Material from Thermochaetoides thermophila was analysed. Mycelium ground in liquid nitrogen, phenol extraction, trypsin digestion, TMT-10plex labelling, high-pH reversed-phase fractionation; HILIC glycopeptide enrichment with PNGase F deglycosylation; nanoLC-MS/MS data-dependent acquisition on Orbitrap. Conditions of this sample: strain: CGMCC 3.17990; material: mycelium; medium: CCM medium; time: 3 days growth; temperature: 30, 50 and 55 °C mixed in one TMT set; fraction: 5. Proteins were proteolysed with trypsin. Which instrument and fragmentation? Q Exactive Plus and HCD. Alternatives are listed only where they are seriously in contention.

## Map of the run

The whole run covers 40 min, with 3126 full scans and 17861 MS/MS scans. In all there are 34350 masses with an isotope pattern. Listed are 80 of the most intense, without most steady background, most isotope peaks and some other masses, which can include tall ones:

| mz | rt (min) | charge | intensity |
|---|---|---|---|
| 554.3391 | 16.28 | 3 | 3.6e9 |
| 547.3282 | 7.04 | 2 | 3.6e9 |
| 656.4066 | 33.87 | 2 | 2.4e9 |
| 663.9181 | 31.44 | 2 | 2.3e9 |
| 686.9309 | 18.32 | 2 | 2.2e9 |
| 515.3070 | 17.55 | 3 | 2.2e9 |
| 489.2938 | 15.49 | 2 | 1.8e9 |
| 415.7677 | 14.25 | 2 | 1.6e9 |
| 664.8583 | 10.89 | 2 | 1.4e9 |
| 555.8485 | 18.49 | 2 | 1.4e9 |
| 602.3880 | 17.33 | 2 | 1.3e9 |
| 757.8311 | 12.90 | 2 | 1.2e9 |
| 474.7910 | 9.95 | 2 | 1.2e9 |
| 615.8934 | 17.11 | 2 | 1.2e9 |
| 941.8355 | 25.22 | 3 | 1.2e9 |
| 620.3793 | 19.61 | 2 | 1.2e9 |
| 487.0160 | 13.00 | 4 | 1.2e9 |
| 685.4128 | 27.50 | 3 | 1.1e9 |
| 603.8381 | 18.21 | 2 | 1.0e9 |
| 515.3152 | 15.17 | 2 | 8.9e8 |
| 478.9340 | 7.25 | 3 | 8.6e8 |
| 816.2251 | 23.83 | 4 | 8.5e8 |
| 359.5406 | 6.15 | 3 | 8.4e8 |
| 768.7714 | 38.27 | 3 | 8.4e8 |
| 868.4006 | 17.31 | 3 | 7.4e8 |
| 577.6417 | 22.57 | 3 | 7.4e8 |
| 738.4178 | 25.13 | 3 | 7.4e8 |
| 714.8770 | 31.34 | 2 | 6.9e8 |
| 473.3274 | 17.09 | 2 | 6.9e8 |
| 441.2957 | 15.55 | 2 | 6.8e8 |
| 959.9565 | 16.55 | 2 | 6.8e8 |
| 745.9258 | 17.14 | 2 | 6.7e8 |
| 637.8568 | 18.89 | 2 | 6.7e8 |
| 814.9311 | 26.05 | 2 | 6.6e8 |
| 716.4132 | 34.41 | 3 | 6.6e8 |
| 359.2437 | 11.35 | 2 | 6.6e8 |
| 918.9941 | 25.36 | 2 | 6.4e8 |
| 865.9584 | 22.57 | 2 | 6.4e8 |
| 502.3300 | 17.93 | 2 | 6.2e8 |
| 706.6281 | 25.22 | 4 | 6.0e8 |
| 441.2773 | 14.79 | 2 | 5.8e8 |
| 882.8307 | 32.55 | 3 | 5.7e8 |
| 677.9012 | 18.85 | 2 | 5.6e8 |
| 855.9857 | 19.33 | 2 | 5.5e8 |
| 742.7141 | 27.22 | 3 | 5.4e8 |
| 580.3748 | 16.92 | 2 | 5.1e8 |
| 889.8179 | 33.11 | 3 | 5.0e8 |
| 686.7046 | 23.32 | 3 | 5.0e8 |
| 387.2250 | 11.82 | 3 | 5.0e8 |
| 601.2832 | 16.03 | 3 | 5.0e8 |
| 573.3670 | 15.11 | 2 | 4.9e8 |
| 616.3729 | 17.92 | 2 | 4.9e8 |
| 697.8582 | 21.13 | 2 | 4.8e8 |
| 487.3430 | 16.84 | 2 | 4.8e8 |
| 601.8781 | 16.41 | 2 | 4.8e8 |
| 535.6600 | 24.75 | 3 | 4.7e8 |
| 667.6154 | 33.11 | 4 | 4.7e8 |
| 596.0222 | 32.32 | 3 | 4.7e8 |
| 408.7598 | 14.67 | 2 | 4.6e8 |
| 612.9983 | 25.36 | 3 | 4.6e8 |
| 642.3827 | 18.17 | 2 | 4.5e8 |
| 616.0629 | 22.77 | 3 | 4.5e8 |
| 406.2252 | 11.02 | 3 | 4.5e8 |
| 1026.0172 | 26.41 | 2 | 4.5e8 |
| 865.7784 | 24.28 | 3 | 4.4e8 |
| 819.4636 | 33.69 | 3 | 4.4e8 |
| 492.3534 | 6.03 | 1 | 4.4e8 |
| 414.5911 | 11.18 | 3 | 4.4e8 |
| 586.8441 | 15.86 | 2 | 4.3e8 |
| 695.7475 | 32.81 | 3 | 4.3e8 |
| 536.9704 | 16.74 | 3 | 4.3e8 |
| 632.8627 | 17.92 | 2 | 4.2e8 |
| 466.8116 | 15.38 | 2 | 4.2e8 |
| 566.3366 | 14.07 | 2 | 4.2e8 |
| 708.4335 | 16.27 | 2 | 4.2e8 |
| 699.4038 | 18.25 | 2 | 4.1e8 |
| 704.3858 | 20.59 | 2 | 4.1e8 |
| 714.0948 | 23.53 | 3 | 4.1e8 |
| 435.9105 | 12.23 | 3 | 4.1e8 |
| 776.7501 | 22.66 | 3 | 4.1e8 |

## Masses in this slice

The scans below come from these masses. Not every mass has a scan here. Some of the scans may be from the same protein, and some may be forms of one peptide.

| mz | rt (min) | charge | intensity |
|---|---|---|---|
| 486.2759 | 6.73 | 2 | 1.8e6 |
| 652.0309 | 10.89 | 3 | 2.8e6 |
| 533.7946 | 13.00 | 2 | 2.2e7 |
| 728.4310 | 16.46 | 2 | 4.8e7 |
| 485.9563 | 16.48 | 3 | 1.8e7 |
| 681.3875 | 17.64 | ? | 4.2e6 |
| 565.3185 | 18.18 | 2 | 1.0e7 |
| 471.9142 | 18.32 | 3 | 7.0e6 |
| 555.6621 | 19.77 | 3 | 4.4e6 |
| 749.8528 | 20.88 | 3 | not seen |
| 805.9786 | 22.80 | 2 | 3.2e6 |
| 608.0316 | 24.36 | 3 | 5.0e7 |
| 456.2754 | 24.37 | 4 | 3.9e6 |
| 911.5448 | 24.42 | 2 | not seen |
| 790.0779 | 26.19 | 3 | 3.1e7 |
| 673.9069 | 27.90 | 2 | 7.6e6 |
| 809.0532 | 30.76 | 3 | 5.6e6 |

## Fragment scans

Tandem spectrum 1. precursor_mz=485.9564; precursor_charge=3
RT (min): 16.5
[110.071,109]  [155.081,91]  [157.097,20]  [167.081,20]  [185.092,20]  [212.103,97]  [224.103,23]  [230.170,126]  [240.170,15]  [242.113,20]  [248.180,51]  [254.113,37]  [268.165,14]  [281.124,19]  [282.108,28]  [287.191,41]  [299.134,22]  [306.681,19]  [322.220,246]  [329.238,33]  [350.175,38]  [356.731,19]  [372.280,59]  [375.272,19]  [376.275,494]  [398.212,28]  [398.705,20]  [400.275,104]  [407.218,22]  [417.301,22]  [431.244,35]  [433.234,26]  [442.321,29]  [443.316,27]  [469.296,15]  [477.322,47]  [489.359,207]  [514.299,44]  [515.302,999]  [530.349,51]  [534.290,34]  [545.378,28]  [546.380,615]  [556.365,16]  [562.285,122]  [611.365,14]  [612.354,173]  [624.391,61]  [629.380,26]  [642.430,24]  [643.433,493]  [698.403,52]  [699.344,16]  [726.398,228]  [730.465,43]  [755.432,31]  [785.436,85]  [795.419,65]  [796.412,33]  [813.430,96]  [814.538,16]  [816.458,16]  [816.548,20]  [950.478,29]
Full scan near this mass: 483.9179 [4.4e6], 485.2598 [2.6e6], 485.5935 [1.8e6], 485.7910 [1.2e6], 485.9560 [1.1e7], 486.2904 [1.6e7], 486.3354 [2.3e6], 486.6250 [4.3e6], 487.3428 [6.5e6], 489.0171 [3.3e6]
Assigned peaks:
mz,ion
376.275,y1
489.359,y2
546.380,y3
643.433,y4
322.220,y4 2+
730.465,y5
287.191,b1
400.275,b2
515.302,b3
612.354,b4
726.398,b5
813.430,b6
356.731,y5-H2O 2+
795.419,b6-H2O
950.478,b8-NH3
372.280,a2
698.403,a5
785.436,a6
155.081,int PG
157.097,int SP-CO
167.081,int SP-H2O
185.092,int SP
212.103,int PN
224.103,int SPG-H2O
242.113,int SPG
268.165,int PGI
281.124,int PNS-H2O
299.134,int PNS
230.170,whole tag
Proposed sequence: [TMT6plex]-GIDPNSPGIK[TMT6plex]
ID confidence: 99%
Source protein: Probable aspartate--tRNA ligase, cytoplasmic (CTHT_0014660, G0S1S7, Chaetomium thermophilum)

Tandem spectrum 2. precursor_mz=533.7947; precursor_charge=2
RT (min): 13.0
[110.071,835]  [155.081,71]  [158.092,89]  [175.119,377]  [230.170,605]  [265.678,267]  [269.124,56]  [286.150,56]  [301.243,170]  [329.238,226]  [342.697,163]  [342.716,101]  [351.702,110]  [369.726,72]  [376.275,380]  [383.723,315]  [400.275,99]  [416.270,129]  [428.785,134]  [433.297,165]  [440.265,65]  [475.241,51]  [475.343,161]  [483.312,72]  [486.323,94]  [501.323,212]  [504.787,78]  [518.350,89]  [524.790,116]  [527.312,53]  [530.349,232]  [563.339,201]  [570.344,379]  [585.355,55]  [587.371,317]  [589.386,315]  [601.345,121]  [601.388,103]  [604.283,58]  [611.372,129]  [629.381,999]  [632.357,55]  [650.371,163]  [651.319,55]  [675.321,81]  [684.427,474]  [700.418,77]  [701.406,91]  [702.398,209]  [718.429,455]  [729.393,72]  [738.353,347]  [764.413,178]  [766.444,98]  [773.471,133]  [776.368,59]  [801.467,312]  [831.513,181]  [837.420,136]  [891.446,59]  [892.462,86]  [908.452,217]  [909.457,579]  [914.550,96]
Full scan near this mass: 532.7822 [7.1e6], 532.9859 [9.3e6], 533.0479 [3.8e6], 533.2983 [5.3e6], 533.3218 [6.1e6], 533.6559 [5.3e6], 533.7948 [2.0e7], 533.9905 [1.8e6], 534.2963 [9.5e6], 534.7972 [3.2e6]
Assigned peaks:
mz,ion
175.119,y1
651.319,y5
738.353,y6
329.238,b1
416.270,b2
563.339,b3
650.371,b4
764.413,b5
158.092,y1-NH3
286.150,y2-NH3
632.357,b4-H2O
301.243,a1
524.790,precursor-H2O 2+
230.170,whole tag
Proposed sequence: [TMT6plex]-VSFSNQR
ID confidence: 99%
Source protein: Kynurenine 3-monooxygenase (BNA4, G0S2M8, Chaetomium thermophilum)

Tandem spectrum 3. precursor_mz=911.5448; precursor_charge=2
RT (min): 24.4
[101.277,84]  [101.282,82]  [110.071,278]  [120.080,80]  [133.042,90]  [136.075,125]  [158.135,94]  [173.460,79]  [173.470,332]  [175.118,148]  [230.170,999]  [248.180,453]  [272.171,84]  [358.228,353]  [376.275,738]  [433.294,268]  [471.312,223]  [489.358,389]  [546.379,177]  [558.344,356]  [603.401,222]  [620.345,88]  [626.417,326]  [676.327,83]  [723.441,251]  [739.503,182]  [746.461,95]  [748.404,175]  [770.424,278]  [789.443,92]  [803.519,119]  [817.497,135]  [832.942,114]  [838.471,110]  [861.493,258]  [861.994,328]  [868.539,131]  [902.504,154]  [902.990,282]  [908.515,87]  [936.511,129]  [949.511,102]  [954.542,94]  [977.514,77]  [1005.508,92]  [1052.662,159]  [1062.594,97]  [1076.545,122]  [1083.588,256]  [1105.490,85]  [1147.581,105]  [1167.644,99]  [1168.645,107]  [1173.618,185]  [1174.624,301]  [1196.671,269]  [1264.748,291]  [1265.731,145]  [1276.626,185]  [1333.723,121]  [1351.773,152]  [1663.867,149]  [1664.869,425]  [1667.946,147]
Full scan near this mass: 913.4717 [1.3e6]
Assigned peaks:
mz,ion
376.275,y1
489.358,y2
626.417,y3
739.503,y4
868.539,y5
1052.662,y7
1264.748,y9
1351.773,y10
358.228,b1
471.312,b2
558.344,b3
770.424,b5
954.542,b7
1083.588,b8
1196.671,b9
1333.723,b10
110.071,H immonium
230.170,whole tag
Proposed sequence: [TMT6plex]-QISPDAIEIHLK[TMT6plex]
ID confidence: 99%
Source protein: Probable aspartate--tRNA ligase, cytoplasmic (CTHT_0014660, G0S1S7, Chaetomium thermophilum)

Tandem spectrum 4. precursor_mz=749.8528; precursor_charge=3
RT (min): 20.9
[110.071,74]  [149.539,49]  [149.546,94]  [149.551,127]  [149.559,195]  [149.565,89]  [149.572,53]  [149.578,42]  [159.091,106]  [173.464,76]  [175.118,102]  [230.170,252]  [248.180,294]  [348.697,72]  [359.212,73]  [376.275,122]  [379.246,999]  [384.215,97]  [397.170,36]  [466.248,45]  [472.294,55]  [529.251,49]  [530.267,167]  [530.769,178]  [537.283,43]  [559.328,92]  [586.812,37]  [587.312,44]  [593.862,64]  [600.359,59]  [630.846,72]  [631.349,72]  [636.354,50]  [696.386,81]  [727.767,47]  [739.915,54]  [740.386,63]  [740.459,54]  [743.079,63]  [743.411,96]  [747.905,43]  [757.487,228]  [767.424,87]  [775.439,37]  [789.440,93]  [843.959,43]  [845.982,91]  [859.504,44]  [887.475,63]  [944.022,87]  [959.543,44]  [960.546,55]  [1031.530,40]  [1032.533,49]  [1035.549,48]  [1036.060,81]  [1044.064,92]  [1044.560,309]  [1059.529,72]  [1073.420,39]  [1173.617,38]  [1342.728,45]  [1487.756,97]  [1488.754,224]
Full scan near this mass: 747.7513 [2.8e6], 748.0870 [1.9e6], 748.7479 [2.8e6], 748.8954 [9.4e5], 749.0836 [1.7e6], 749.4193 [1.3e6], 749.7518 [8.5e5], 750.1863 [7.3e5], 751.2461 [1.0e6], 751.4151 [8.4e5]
Assigned peaks: none made
Proposed sequence: no reliable match

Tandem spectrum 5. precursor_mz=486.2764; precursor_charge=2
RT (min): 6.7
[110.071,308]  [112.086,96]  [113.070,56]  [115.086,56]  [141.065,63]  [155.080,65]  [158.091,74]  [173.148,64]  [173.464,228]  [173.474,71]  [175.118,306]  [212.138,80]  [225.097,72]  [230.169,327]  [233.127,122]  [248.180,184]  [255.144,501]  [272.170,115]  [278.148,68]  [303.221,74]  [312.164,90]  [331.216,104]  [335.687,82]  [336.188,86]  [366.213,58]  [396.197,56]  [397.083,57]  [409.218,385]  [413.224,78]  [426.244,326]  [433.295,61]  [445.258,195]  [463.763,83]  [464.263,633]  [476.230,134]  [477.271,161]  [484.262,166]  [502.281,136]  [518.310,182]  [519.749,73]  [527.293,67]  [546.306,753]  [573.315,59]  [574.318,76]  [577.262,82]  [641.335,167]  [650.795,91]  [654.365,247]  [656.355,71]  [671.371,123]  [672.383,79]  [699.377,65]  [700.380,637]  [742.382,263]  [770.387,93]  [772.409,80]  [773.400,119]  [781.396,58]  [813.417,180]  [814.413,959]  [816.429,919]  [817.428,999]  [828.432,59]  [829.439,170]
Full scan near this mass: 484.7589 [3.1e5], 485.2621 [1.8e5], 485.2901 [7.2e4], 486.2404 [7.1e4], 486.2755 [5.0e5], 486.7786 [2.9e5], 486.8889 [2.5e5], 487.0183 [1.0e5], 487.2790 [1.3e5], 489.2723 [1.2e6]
Assigned peaks:
mz,ion
175.118,y1
272.170,y2
426.244,y4
527.293,y5
641.335,y6
331.216,b1
445.258,b2
546.306,b3
700.380,b5
158.091,y1-NH3
255.144,y2-NH3
312.164,y3-NH3
409.218,y4-NH3
303.221,a1
518.310,a3
672.383,a5
477.271,precursor-H2O 2+
112.086,R-NH3 immonium
230.169,whole tag
Proposed sequence: [TMT6plex]-TNTPGPR
ID confidence: 95%
Source protein: Putative calcium-dependent phospholipid binding protein (CTHT_0008260, G0S004, Chaetomium thermophilum)

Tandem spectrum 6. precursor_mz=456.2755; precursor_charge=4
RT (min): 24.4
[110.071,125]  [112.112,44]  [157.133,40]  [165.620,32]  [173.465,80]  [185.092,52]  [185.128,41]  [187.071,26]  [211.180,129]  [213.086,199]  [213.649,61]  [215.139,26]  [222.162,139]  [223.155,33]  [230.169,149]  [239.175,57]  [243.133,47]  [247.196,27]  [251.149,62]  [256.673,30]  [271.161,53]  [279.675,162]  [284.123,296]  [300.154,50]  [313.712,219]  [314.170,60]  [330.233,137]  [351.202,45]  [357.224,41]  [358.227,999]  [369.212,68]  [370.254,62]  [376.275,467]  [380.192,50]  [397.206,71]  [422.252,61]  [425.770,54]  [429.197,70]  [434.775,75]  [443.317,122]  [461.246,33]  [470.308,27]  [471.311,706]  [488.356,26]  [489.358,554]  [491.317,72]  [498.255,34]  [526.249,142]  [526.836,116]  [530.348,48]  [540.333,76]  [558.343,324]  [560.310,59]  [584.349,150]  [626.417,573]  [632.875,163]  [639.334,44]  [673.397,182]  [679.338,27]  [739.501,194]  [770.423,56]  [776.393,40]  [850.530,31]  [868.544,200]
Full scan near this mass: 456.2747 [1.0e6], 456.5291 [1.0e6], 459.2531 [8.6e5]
The same neutral mass as scan 3, in a different charge state and at about the same time. Shared peaks include scan 3's b2, b3, b5, y1, y2, y3, y4 and y5.
Assigned peaks:
mz,ion
376.275,y1
489.358,y2
626.417,y3
313.712,y3 2+
739.501,y4
370.254,y4 2+
868.544,y5
434.775,y5 2+
491.317,y6 2+
526.836,y7 2+
584.349,y8 2+
632.875,y9 2+
422.252,y9 3+
358.227,b1
471.311,b2
558.343,b3
770.423,b5
850.530,y5-H2O
425.770,y5-H2O 2+
540.333,b3-H2O
330.233,a1
443.317,a2
530.348,a3
157.133,int AI-CO
185.092,int SP
185.128,int AI
187.071,int DA
213.086,int PD
215.139,int IE-CO
223.155,int IH-CO
243.133,int IE
251.149,int IH
284.123,int PDA
300.154,int DAI
314.170,int AIE
380.192,int EIH
397.206,int PDAI
429.197,int DAIE
526.249,int PDAIE
639.334,int PDAIEI
110.071,H immonium
230.169,whole tag
Proposed sequence: [TMT6plex]-QISPDAIEIHLK[TMT6plex]
ID confidence: 99%
Source protein: Probable aspartate--tRNA ligase, cytoplasmic (CTHT_0014660, G0S1S7, Chaetomium thermophilum)

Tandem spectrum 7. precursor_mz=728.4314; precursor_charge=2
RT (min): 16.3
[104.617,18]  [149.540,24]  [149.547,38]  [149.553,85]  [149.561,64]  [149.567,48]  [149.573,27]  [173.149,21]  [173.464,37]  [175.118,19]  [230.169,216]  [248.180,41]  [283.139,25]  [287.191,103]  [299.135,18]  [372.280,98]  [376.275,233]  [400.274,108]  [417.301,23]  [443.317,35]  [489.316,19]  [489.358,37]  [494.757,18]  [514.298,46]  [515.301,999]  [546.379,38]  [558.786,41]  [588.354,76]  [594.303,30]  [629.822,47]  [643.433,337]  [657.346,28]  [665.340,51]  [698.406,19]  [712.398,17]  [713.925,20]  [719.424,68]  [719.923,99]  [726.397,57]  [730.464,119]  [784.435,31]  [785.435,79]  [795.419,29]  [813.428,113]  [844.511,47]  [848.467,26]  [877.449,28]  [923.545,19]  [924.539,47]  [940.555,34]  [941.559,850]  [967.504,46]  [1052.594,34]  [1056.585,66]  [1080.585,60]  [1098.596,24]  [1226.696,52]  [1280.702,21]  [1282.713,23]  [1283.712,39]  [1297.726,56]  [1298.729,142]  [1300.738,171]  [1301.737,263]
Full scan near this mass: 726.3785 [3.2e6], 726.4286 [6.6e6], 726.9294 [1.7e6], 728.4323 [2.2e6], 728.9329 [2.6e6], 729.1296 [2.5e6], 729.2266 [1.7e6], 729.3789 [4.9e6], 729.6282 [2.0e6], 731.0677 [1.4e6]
Same neutral mass as scan 1, in a different charge state and at about the same time. Recurring here: that scan's b3, b5, b6, y1, y2, y3, y4 and y5.
Assigned peaks:
mz,ion
376.275,y1
489.358,y2
546.379,y3
643.433,y4
730.464,y5
844.511,y6
941.559,y7
1056.585,y8
287.191,b1
400.274,b2
515.301,b3
726.397,b5
813.428,b6
967.504,b8
1080.585,b9
923.545,y7-H2O
924.539,y7-NH3
795.419,b6-H2O
372.280,a2
698.406,a5
785.435,a6
1052.594,a9
719.424,precursor-H2O 2+
719.923,precursor-NH3 2+
299.135,int PNS
230.169,whole tag
Proposed sequence: [TMT6plex]-GIDPNSPGIK[TMT6plex]
ID confidence: 99%
Source protein: Probable aspartate--tRNA ligase, cytoplasmic (CTHT_0014660, G0S1S7, Chaetomium thermophilum)

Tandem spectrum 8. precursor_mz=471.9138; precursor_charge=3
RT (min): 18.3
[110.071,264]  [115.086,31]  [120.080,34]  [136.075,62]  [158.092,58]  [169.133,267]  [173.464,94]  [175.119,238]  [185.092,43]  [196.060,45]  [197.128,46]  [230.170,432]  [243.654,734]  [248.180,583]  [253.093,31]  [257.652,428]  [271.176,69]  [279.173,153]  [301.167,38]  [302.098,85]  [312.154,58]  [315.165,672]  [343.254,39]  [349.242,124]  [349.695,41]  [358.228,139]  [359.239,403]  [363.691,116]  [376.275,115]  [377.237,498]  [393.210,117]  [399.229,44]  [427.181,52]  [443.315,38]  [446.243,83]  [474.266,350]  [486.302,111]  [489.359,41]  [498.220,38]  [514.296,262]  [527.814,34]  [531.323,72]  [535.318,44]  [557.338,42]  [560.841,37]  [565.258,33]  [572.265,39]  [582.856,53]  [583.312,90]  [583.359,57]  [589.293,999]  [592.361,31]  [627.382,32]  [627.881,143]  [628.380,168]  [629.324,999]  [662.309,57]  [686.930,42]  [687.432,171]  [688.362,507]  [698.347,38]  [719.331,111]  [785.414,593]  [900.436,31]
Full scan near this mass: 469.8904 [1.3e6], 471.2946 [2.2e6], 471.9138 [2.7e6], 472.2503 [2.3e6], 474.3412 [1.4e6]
Assigned peaks:
mz,ion
175.119,y1
359.239,y3
474.266,y4
589.293,y5
688.362,y6
785.414,y7
393.210,y7 2+
900.436,y8
377.237,b1
514.296,b2
257.652,b2 2+
629.324,b3
315.165,b3 2+
363.691,b4 2+
158.092,y1-NH3
271.176,y2-NH3
572.265,y5-NH3
349.242,a1
486.302,a2
169.133,int PV-CO
197.128,int PV
253.093,int HD
302.098,int DDA
312.154,int DPV
427.181,int DPVD
498.220,int PVDDA
110.071,H immonium
120.080,F immonium
230.170,whole tag
Proposed sequence: [TMT6plex]-FHDPVDDALR
ID confidence: 99%
Source protein: Putative calcium-dependent phospholipid binding protein (CTHT_0008260, G0S004, Chaetomium thermophilum)

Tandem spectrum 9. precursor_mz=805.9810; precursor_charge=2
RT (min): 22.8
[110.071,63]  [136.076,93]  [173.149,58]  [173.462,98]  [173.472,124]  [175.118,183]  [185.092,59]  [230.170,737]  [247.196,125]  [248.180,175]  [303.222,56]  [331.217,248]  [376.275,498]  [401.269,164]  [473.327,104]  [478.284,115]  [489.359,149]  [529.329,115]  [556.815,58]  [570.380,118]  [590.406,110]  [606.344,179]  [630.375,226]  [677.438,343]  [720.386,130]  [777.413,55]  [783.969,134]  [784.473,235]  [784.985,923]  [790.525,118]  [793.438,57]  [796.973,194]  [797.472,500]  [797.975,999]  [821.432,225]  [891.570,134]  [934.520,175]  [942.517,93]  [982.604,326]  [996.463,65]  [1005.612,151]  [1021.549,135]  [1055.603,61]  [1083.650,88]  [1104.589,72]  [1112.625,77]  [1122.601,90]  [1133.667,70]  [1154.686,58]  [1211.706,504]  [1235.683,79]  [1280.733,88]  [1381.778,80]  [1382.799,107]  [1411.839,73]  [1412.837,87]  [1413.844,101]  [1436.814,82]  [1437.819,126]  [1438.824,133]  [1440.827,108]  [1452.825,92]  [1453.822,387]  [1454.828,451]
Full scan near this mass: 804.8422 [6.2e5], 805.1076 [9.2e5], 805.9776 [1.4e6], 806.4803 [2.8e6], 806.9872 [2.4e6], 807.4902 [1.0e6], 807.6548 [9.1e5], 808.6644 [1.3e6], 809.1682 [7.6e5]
Assigned peaks:
mz,ion
376.275,y1
489.359,y2
590.406,y3
677.438,y4
790.525,y5
891.570,y6
1005.612,y7
1133.667,y8
1280.733,y9
331.217,b1
478.284,b2
606.344,b3
720.386,b4
821.432,b5
934.520,b6
1021.549,b7
1122.601,b8
1235.683,b9
1104.589,b8-H2O
303.222,a1
793.438,a5
796.973,precursor-H2O 2+
797.472,precursor-NH3 2+
230.170,whole tag
Proposed sequence: [TMT6plex]-TFQNTISTIK[TMT6plex]
ID confidence: 99%
Source protein: HECT-type E3 ubiquitin transferase (CTHT_0005350, G0RY44, Chaetomium thermophilum)

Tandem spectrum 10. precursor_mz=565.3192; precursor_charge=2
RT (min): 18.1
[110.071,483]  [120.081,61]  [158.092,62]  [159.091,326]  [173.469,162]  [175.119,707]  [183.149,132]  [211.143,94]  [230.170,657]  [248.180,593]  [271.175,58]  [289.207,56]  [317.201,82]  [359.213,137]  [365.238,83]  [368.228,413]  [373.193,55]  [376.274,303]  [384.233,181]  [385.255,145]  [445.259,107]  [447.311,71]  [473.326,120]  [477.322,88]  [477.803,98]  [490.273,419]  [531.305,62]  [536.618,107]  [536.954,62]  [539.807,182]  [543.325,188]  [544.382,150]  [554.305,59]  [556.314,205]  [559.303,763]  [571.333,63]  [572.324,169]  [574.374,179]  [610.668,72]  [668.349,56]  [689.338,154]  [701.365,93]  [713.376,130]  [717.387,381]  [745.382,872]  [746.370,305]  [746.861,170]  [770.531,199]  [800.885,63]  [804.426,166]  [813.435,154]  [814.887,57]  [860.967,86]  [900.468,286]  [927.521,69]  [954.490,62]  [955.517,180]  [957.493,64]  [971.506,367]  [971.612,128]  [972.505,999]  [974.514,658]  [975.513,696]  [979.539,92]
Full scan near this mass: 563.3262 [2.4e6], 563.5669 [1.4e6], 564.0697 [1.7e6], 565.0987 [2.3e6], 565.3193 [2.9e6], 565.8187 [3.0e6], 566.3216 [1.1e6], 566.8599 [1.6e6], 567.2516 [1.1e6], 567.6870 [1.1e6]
Assigned peaks:
mz,ion
175.119,y1
385.255,y3
571.333,y4
813.435,y7
317.201,b1
445.259,b3
559.303,b4
745.382,b5
955.517,b7
158.092,y1-NH3
271.175,y2-NH3
368.228,y3-NH3
554.305,y4-NH3
668.349,y5-NH3
289.207,a1
531.305,a4
717.387,a5
927.521,a7
556.314,precursor-H2O 2+
159.091,W immonium
230.170,whole tag
Proposed sequence: [TMT6plex]-SGANWPIR
ID confidence: 99%
Source protein: Uncharacterized protein (CTHT_0054070, G0SBM1, Chaetomium thermophilum)

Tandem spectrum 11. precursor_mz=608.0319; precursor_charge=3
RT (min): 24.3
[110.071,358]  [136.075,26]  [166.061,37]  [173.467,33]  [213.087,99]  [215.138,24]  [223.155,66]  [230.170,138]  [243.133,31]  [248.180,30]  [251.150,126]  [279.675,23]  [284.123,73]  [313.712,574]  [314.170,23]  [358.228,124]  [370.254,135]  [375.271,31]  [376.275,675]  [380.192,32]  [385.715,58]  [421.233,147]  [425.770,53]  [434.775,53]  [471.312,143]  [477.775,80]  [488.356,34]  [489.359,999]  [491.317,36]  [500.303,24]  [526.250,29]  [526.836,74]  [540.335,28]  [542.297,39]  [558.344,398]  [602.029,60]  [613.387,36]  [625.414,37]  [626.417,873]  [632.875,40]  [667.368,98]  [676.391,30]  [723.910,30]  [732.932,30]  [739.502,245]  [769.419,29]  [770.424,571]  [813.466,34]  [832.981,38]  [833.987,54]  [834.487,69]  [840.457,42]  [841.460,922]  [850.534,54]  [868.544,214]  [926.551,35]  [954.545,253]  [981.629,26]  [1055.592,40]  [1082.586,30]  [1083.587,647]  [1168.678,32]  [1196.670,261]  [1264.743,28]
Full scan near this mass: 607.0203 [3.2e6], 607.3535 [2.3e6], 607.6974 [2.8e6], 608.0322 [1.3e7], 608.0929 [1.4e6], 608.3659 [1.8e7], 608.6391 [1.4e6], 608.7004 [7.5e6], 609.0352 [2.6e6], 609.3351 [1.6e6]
Same neutral mass as scan 6, at another charge and at about the same time. Recurring here: that scan's y3 2+, y4, y4 2+, y5, y5 2+, y6 2+, y7 2+ and y9 2+.
Assigned peaks:
mz,ion
376.275,y1
489.359,y2
626.417,y3
313.712,y3 2+
739.502,y4
370.254,y4 2+
868.544,y5
434.775,y5 2+
981.629,y6
491.317,y6 2+
526.836,y7 2+
1264.743,y9
632.875,y9 2+
676.391,y10 2+
732.932,y11 2+
358.228,b1
471.312,b2
558.344,b3
770.424,b5
841.460,b6
954.545,b7
1083.587,b8
1196.670,b9
667.368,b10 2+
723.910,b11 2+
850.534,y5-H2O
425.770,y5-H2O 2+
540.335,b3-H2O
813.466,a6
926.551,a7
1055.592,a8
1168.678,a9
602.029,precursor-H2O 3+
213.087,int PD
215.138,int IE-CO
223.155,int IH-CO
243.133,int IE
251.150,int IH
284.123,int PDA
314.170,int AIE
380.192,int EIH
526.250,int PDAIE
110.071,H immonium
230.170,whole tag
Proposed sequence: [TMT6plex]-QISPDAIEIHLK[TMT6plex]
ID confidence: 99%
Source protein: Probable aspartate--tRNA ligase, cytoplasmic (CTHT_0014660, G0S1S7, Chaetomium thermophilum)

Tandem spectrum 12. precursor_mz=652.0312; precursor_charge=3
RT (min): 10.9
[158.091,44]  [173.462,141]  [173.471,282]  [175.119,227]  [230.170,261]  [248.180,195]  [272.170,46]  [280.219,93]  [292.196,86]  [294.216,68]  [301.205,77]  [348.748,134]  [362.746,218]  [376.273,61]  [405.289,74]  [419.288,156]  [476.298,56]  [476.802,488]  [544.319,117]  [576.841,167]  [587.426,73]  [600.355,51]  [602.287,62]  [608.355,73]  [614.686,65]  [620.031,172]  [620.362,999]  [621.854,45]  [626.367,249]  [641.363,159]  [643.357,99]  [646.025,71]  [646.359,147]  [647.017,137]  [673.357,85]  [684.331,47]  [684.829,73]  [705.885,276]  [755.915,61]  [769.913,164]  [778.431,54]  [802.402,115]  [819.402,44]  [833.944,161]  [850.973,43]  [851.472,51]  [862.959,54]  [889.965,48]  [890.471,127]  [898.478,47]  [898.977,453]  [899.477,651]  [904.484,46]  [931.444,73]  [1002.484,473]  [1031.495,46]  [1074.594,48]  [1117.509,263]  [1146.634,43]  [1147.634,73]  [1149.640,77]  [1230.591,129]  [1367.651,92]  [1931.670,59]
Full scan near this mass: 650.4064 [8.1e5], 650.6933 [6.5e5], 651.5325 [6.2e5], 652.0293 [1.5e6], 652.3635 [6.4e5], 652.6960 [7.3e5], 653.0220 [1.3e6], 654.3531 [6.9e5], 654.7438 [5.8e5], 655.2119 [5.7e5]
Assigned peaks:
mz,ion
175.119,y1
544.319,y4
673.357,y5
802.402,y6
931.444,y7
1002.484,y8
1117.509,y9
1230.591,y10
1367.651,y11
684.331,y11 2+
587.426,b1
294.216,b1 2+
362.746,b2 2+
419.288,b3 2+
476.802,b4 2+
576.841,b6 2+
641.363,b7 2+
705.885,b8 2+
769.913,b9 2+
833.944,b10 2+
158.091,y1-NH3
646.025,precursor-H2O 3+
646.359,precursor-NH3 3+
230.170,whole tag
684.829,y11 2+ iso1
Proposed sequence: [TMT6plex]-K[TMT6plex]HLDAEEEQQLR
ID confidence: 99%
Source protein: HECT-type E3 ubiquitin transferase (CTHT_0005350, G0RY44, Chaetomium thermophilum)

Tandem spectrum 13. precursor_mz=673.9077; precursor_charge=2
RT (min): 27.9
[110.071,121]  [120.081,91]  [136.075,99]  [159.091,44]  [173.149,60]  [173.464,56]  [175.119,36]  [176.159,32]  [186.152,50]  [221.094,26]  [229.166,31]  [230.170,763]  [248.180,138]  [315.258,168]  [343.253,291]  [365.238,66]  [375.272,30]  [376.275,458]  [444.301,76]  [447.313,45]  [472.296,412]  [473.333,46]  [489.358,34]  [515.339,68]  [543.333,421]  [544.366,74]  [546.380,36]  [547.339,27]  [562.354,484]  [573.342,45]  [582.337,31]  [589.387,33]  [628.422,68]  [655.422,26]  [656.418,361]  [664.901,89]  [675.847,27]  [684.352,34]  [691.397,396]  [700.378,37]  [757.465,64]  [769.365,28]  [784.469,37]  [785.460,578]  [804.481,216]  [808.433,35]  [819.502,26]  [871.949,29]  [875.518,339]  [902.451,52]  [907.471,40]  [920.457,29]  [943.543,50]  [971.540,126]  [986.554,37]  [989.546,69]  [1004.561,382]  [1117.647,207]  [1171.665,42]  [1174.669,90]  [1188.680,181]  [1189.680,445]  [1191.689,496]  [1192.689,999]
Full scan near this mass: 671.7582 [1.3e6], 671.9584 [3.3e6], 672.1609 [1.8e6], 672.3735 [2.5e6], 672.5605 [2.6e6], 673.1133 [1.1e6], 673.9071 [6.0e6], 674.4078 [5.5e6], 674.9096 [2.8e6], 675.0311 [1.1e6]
Assigned peaks:
mz,ion
376.275,y1
562.354,y2
691.397,y3
804.481,y4
875.518,y5
1004.561,y6
343.253,b1
472.296,b2
543.333,b3
656.418,b4
785.460,b5
971.540,b6
986.554,y6-H2O
315.258,a1
444.301,a2
515.339,a3
628.422,a4
757.465,a5
943.543,a6
664.901,precursor-H2O 2+
159.091,W immonium
230.170,whole tag
Proposed sequence: [TMT6plex]-LEAIEWK[TMT6plex]
ID confidence: 99%
Source protein: allantoicase (CTHT_0002780, G0RZF5, Chaetomium thermophilum)

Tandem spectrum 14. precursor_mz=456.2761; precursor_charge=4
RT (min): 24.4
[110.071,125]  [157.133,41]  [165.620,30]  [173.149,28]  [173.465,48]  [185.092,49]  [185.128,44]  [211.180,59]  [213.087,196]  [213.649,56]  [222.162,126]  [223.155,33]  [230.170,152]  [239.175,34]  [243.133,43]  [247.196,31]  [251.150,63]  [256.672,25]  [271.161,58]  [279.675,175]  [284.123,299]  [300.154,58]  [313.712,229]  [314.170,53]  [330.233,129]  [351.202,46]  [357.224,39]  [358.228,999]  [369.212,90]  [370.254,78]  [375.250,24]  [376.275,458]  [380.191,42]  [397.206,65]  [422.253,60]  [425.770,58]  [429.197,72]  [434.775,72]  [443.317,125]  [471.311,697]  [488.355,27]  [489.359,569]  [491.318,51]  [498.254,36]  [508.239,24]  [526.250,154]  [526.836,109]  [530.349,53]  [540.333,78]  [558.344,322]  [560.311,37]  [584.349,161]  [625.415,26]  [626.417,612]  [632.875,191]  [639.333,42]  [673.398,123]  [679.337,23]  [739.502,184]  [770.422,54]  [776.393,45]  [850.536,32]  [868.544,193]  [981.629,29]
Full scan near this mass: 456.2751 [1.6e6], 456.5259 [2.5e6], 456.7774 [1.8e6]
Same neutral mass as scan 3, in a different charge state and at about the same time. The peaks in common include that scan's b2, b3, b5, y1, y2, y3, y4 and y5.
Assigned peaks:
mz,ion
376.275,y1
489.359,y2
626.417,y3
313.712,y3 2+
739.502,y4
370.254,y4 2+
868.544,y5
434.775,y5 2+
981.629,y6
491.318,y6 2+
526.836,y7 2+
584.349,y8 2+
632.875,y9 2+
422.253,y9 3+
358.228,b1
471.311,b2
558.344,b3
770.422,b5
850.536,y5-H2O
425.770,y5-H2O 2+
540.333,b3-H2O
330.233,a1
443.317,a2
530.349,a3
157.133,int AI-CO
185.092,int SP
185.128,int AI
213.087,int PD
223.155,int IH-CO
243.133,int IE
251.150,int IH
284.123,int PDA
300.154,int DAI
314.170,int AIE
380.191,int EIH
397.206,int PDAI
429.197,int DAIE
526.250,int PDAIE
639.333,int PDAIEI
110.071,H immonium
230.170,whole tag
Proposed sequence: [TMT6plex]-QISPDAIEIHLK[TMT6plex]
ID confidence: 99%
Source protein: Probable aspartate--tRNA ligase, cytoplasmic (CTHT_0014660, G0S1S7, Chaetomium thermophilum)

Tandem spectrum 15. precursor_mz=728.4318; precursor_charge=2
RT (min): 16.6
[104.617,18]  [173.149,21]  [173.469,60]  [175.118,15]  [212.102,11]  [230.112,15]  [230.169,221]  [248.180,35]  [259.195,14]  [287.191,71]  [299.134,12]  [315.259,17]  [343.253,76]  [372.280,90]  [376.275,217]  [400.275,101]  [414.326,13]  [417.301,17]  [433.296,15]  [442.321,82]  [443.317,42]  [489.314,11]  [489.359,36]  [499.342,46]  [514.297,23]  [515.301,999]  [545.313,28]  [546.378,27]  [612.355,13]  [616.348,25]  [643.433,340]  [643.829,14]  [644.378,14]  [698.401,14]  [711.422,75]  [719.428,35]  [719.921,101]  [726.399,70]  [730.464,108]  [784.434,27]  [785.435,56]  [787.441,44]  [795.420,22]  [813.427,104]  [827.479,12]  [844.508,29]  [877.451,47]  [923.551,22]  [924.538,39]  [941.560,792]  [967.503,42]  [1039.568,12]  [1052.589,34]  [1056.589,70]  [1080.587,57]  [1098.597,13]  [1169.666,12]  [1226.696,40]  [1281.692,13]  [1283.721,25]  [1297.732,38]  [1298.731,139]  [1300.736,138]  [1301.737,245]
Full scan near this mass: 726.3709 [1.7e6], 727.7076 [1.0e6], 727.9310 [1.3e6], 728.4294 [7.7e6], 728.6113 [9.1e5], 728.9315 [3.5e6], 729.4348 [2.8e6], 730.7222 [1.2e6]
Same precursor as scan 7 and at about the same time. Recurring here: that scan's y1, y2, y3, y4, y5, y6, y7 and y8.
Assigned peaks:
mz,ion
376.275,y1
489.359,y2
546.378,y3
643.433,y4
730.464,y5
844.508,y6
941.560,y7
1056.589,y8
1169.666,y9
287.191,b1
400.275,b2
515.301,b3
612.355,b4
726.399,b5
813.427,b6
967.503,b8
1080.587,b9
827.479,y6-NH3
923.551,y7-H2O
924.538,y7-NH3
1039.568,y8-NH3
795.420,b6-H2O
259.195,a1
372.280,a2
698.401,a5
785.435,a6
1052.589,a9
719.428,precursor-H2O 2+
719.921,precursor-NH3 2+
212.102,int PN
299.134,int PNS
230.169,whole tag
Proposed sequence: [TMT6plex]-GIDPNSPGIK[TMT6plex]
ID confidence: 99%
Source protein: Probable aspartate--tRNA ligase, cytoplasmic (CTHT_0014660, G0S1S7, Chaetomium thermophilum)

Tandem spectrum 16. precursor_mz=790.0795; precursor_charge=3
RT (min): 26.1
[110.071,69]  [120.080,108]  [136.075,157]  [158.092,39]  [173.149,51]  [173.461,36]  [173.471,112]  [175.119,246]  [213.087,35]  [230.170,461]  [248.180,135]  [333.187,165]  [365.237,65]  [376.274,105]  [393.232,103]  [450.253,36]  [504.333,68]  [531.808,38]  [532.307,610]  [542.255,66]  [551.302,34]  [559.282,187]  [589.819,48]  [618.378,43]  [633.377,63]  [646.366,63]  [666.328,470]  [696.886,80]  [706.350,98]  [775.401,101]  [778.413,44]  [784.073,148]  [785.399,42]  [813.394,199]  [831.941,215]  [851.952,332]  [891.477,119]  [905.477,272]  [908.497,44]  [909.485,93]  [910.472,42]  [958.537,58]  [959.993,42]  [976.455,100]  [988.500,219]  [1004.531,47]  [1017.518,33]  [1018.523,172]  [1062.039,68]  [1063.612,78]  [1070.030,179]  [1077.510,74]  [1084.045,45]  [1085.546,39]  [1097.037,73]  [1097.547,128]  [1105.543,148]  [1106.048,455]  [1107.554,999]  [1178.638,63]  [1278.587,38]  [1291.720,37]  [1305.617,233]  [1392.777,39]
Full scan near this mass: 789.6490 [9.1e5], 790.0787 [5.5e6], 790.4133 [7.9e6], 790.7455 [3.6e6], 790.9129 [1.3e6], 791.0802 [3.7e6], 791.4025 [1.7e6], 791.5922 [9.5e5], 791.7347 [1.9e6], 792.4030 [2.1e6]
Assigned peaks:
mz,ion
175.119,y1
333.187,y3
559.282,y5
706.350,y6
1063.612,y7
532.307,y7 2+
1178.638,y8
589.819,y8 2+
1291.720,y9
646.366,y9 2+
1392.777,y10
696.886,y10 2+
778.413,y11 2+
851.952,y12 2+
959.993,y14 2+
988.500,y15 2+
393.232,b1
450.253,b2
551.302,b3
666.328,b4
813.394,b5
976.455,b6
1077.510,b7
1305.617,b9
831.941,b10 2+
905.477,b11 2+
1018.523,b13 2+
1062.039,b14 2+
1097.547,b15 2+
158.092,y1-NH3
542.255,y5-NH3
365.237,a1
785.399,a5
784.073,precursor-H2O 3+
120.080,F immonium
136.075,Y immonium
230.170,whole tag
Proposed sequence: [TMT6plex]-YGTDFYTLDK[TMT6plex]FPESAR
ID confidence: 99%
Source protein: Probable aspartate--tRNA ligase, cytoplasmic (CTHT_0014660, G0S1S7, Chaetomium thermophilum)

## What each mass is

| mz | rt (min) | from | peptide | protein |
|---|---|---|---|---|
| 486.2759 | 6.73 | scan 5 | [TMT6plex]-TNTPGPR | Putative calcium-dependent phospholipid binding protein (G0S004) |
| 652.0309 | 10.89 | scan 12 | [TMT6plex]-K[TMT6plex]HLDAEEEQQLR | HECT-type E3 ubiquitin transferase (G0RY44) |
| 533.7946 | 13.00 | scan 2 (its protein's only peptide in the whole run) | [TMT6plex]-VSFSNQR | BNA4 (rests on one peptide) |
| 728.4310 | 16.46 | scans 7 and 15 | [TMT6plex]-GIDPNSPGIK[TMT6plex] | Probable aspartate--tRNA ligase, cytoplasmic (G0S1S7) |
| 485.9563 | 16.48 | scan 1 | [TMT6plex]-GIDPNSPGIK[TMT6plex] | Probable aspartate--tRNA ligase, cytoplasmic (G0S1S7) |
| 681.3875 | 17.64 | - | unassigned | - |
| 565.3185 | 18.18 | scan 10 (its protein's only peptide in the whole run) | [TMT6plex]-SGANWPIR | Uncharacterized protein (G0SBM1) (rests on one peptide) |
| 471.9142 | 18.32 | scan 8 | [TMT6plex]-FHDPVDDALR | Putative calcium-dependent phospholipid binding protein (G0S004) |
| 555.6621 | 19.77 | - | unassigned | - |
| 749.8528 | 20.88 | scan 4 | unassigned | - |
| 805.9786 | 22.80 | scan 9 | [TMT6plex]-TFQNTISTIK[TMT6plex] | HECT-type E3 ubiquitin transferase (G0RY44) |
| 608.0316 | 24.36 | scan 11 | [TMT6plex]-QISPDAIEIHLK[TMT6plex] | Probable aspartate--tRNA ligase, cytoplasmic (G0S1S7) |
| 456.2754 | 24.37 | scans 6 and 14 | [TMT6plex]-QISPDAIEIHLK[TMT6plex] | Probable aspartate--tRNA ligase, cytoplasmic (G0S1S7) |
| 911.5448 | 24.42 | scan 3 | [TMT6plex]-QISPDAIEIHLK[TMT6plex] | Probable aspartate--tRNA ligase, cytoplasmic (G0S1S7) |
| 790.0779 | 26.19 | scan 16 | [TMT6plex]-YGTDFYTLDK[TMT6plex]FPESAR | Probable aspartate--tRNA ligase, cytoplasmic (G0S1S7) |
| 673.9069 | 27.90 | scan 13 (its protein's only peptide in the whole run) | [TMT6plex]-LEAIEWK[TMT6plex] | allantoicase (G0RZF5) (rests on one peptide) |
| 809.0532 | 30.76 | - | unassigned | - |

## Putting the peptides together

- Scans 1, 3, 6, 7, 11, 14, 15 and 16: 3 peptides of Probable aspartate--tRNA ligase, cytoplasmic (CTHT_0014660, G0S1S7, Chaetomium thermophilum). These scans cover residues 102-113, 478-493 and 540-549 of its 598 residues.
- Scans 5 and 8: 2 peptides of Putative calcium-dependent phospholipid binding protein (CTHT_0008260, G0S004, Chaetomium thermophilum). These scans cover residues 262-268 and 403-412 of its 726 residues.
- Scans 9 and 12: 2 peptides of HECT-type E3 ubiquitin transferase (CTHT_0005350, G0RY44, Chaetomium thermophilum). These scans cover residues 1560-1571 and 3411-3420 of its 4034 residues.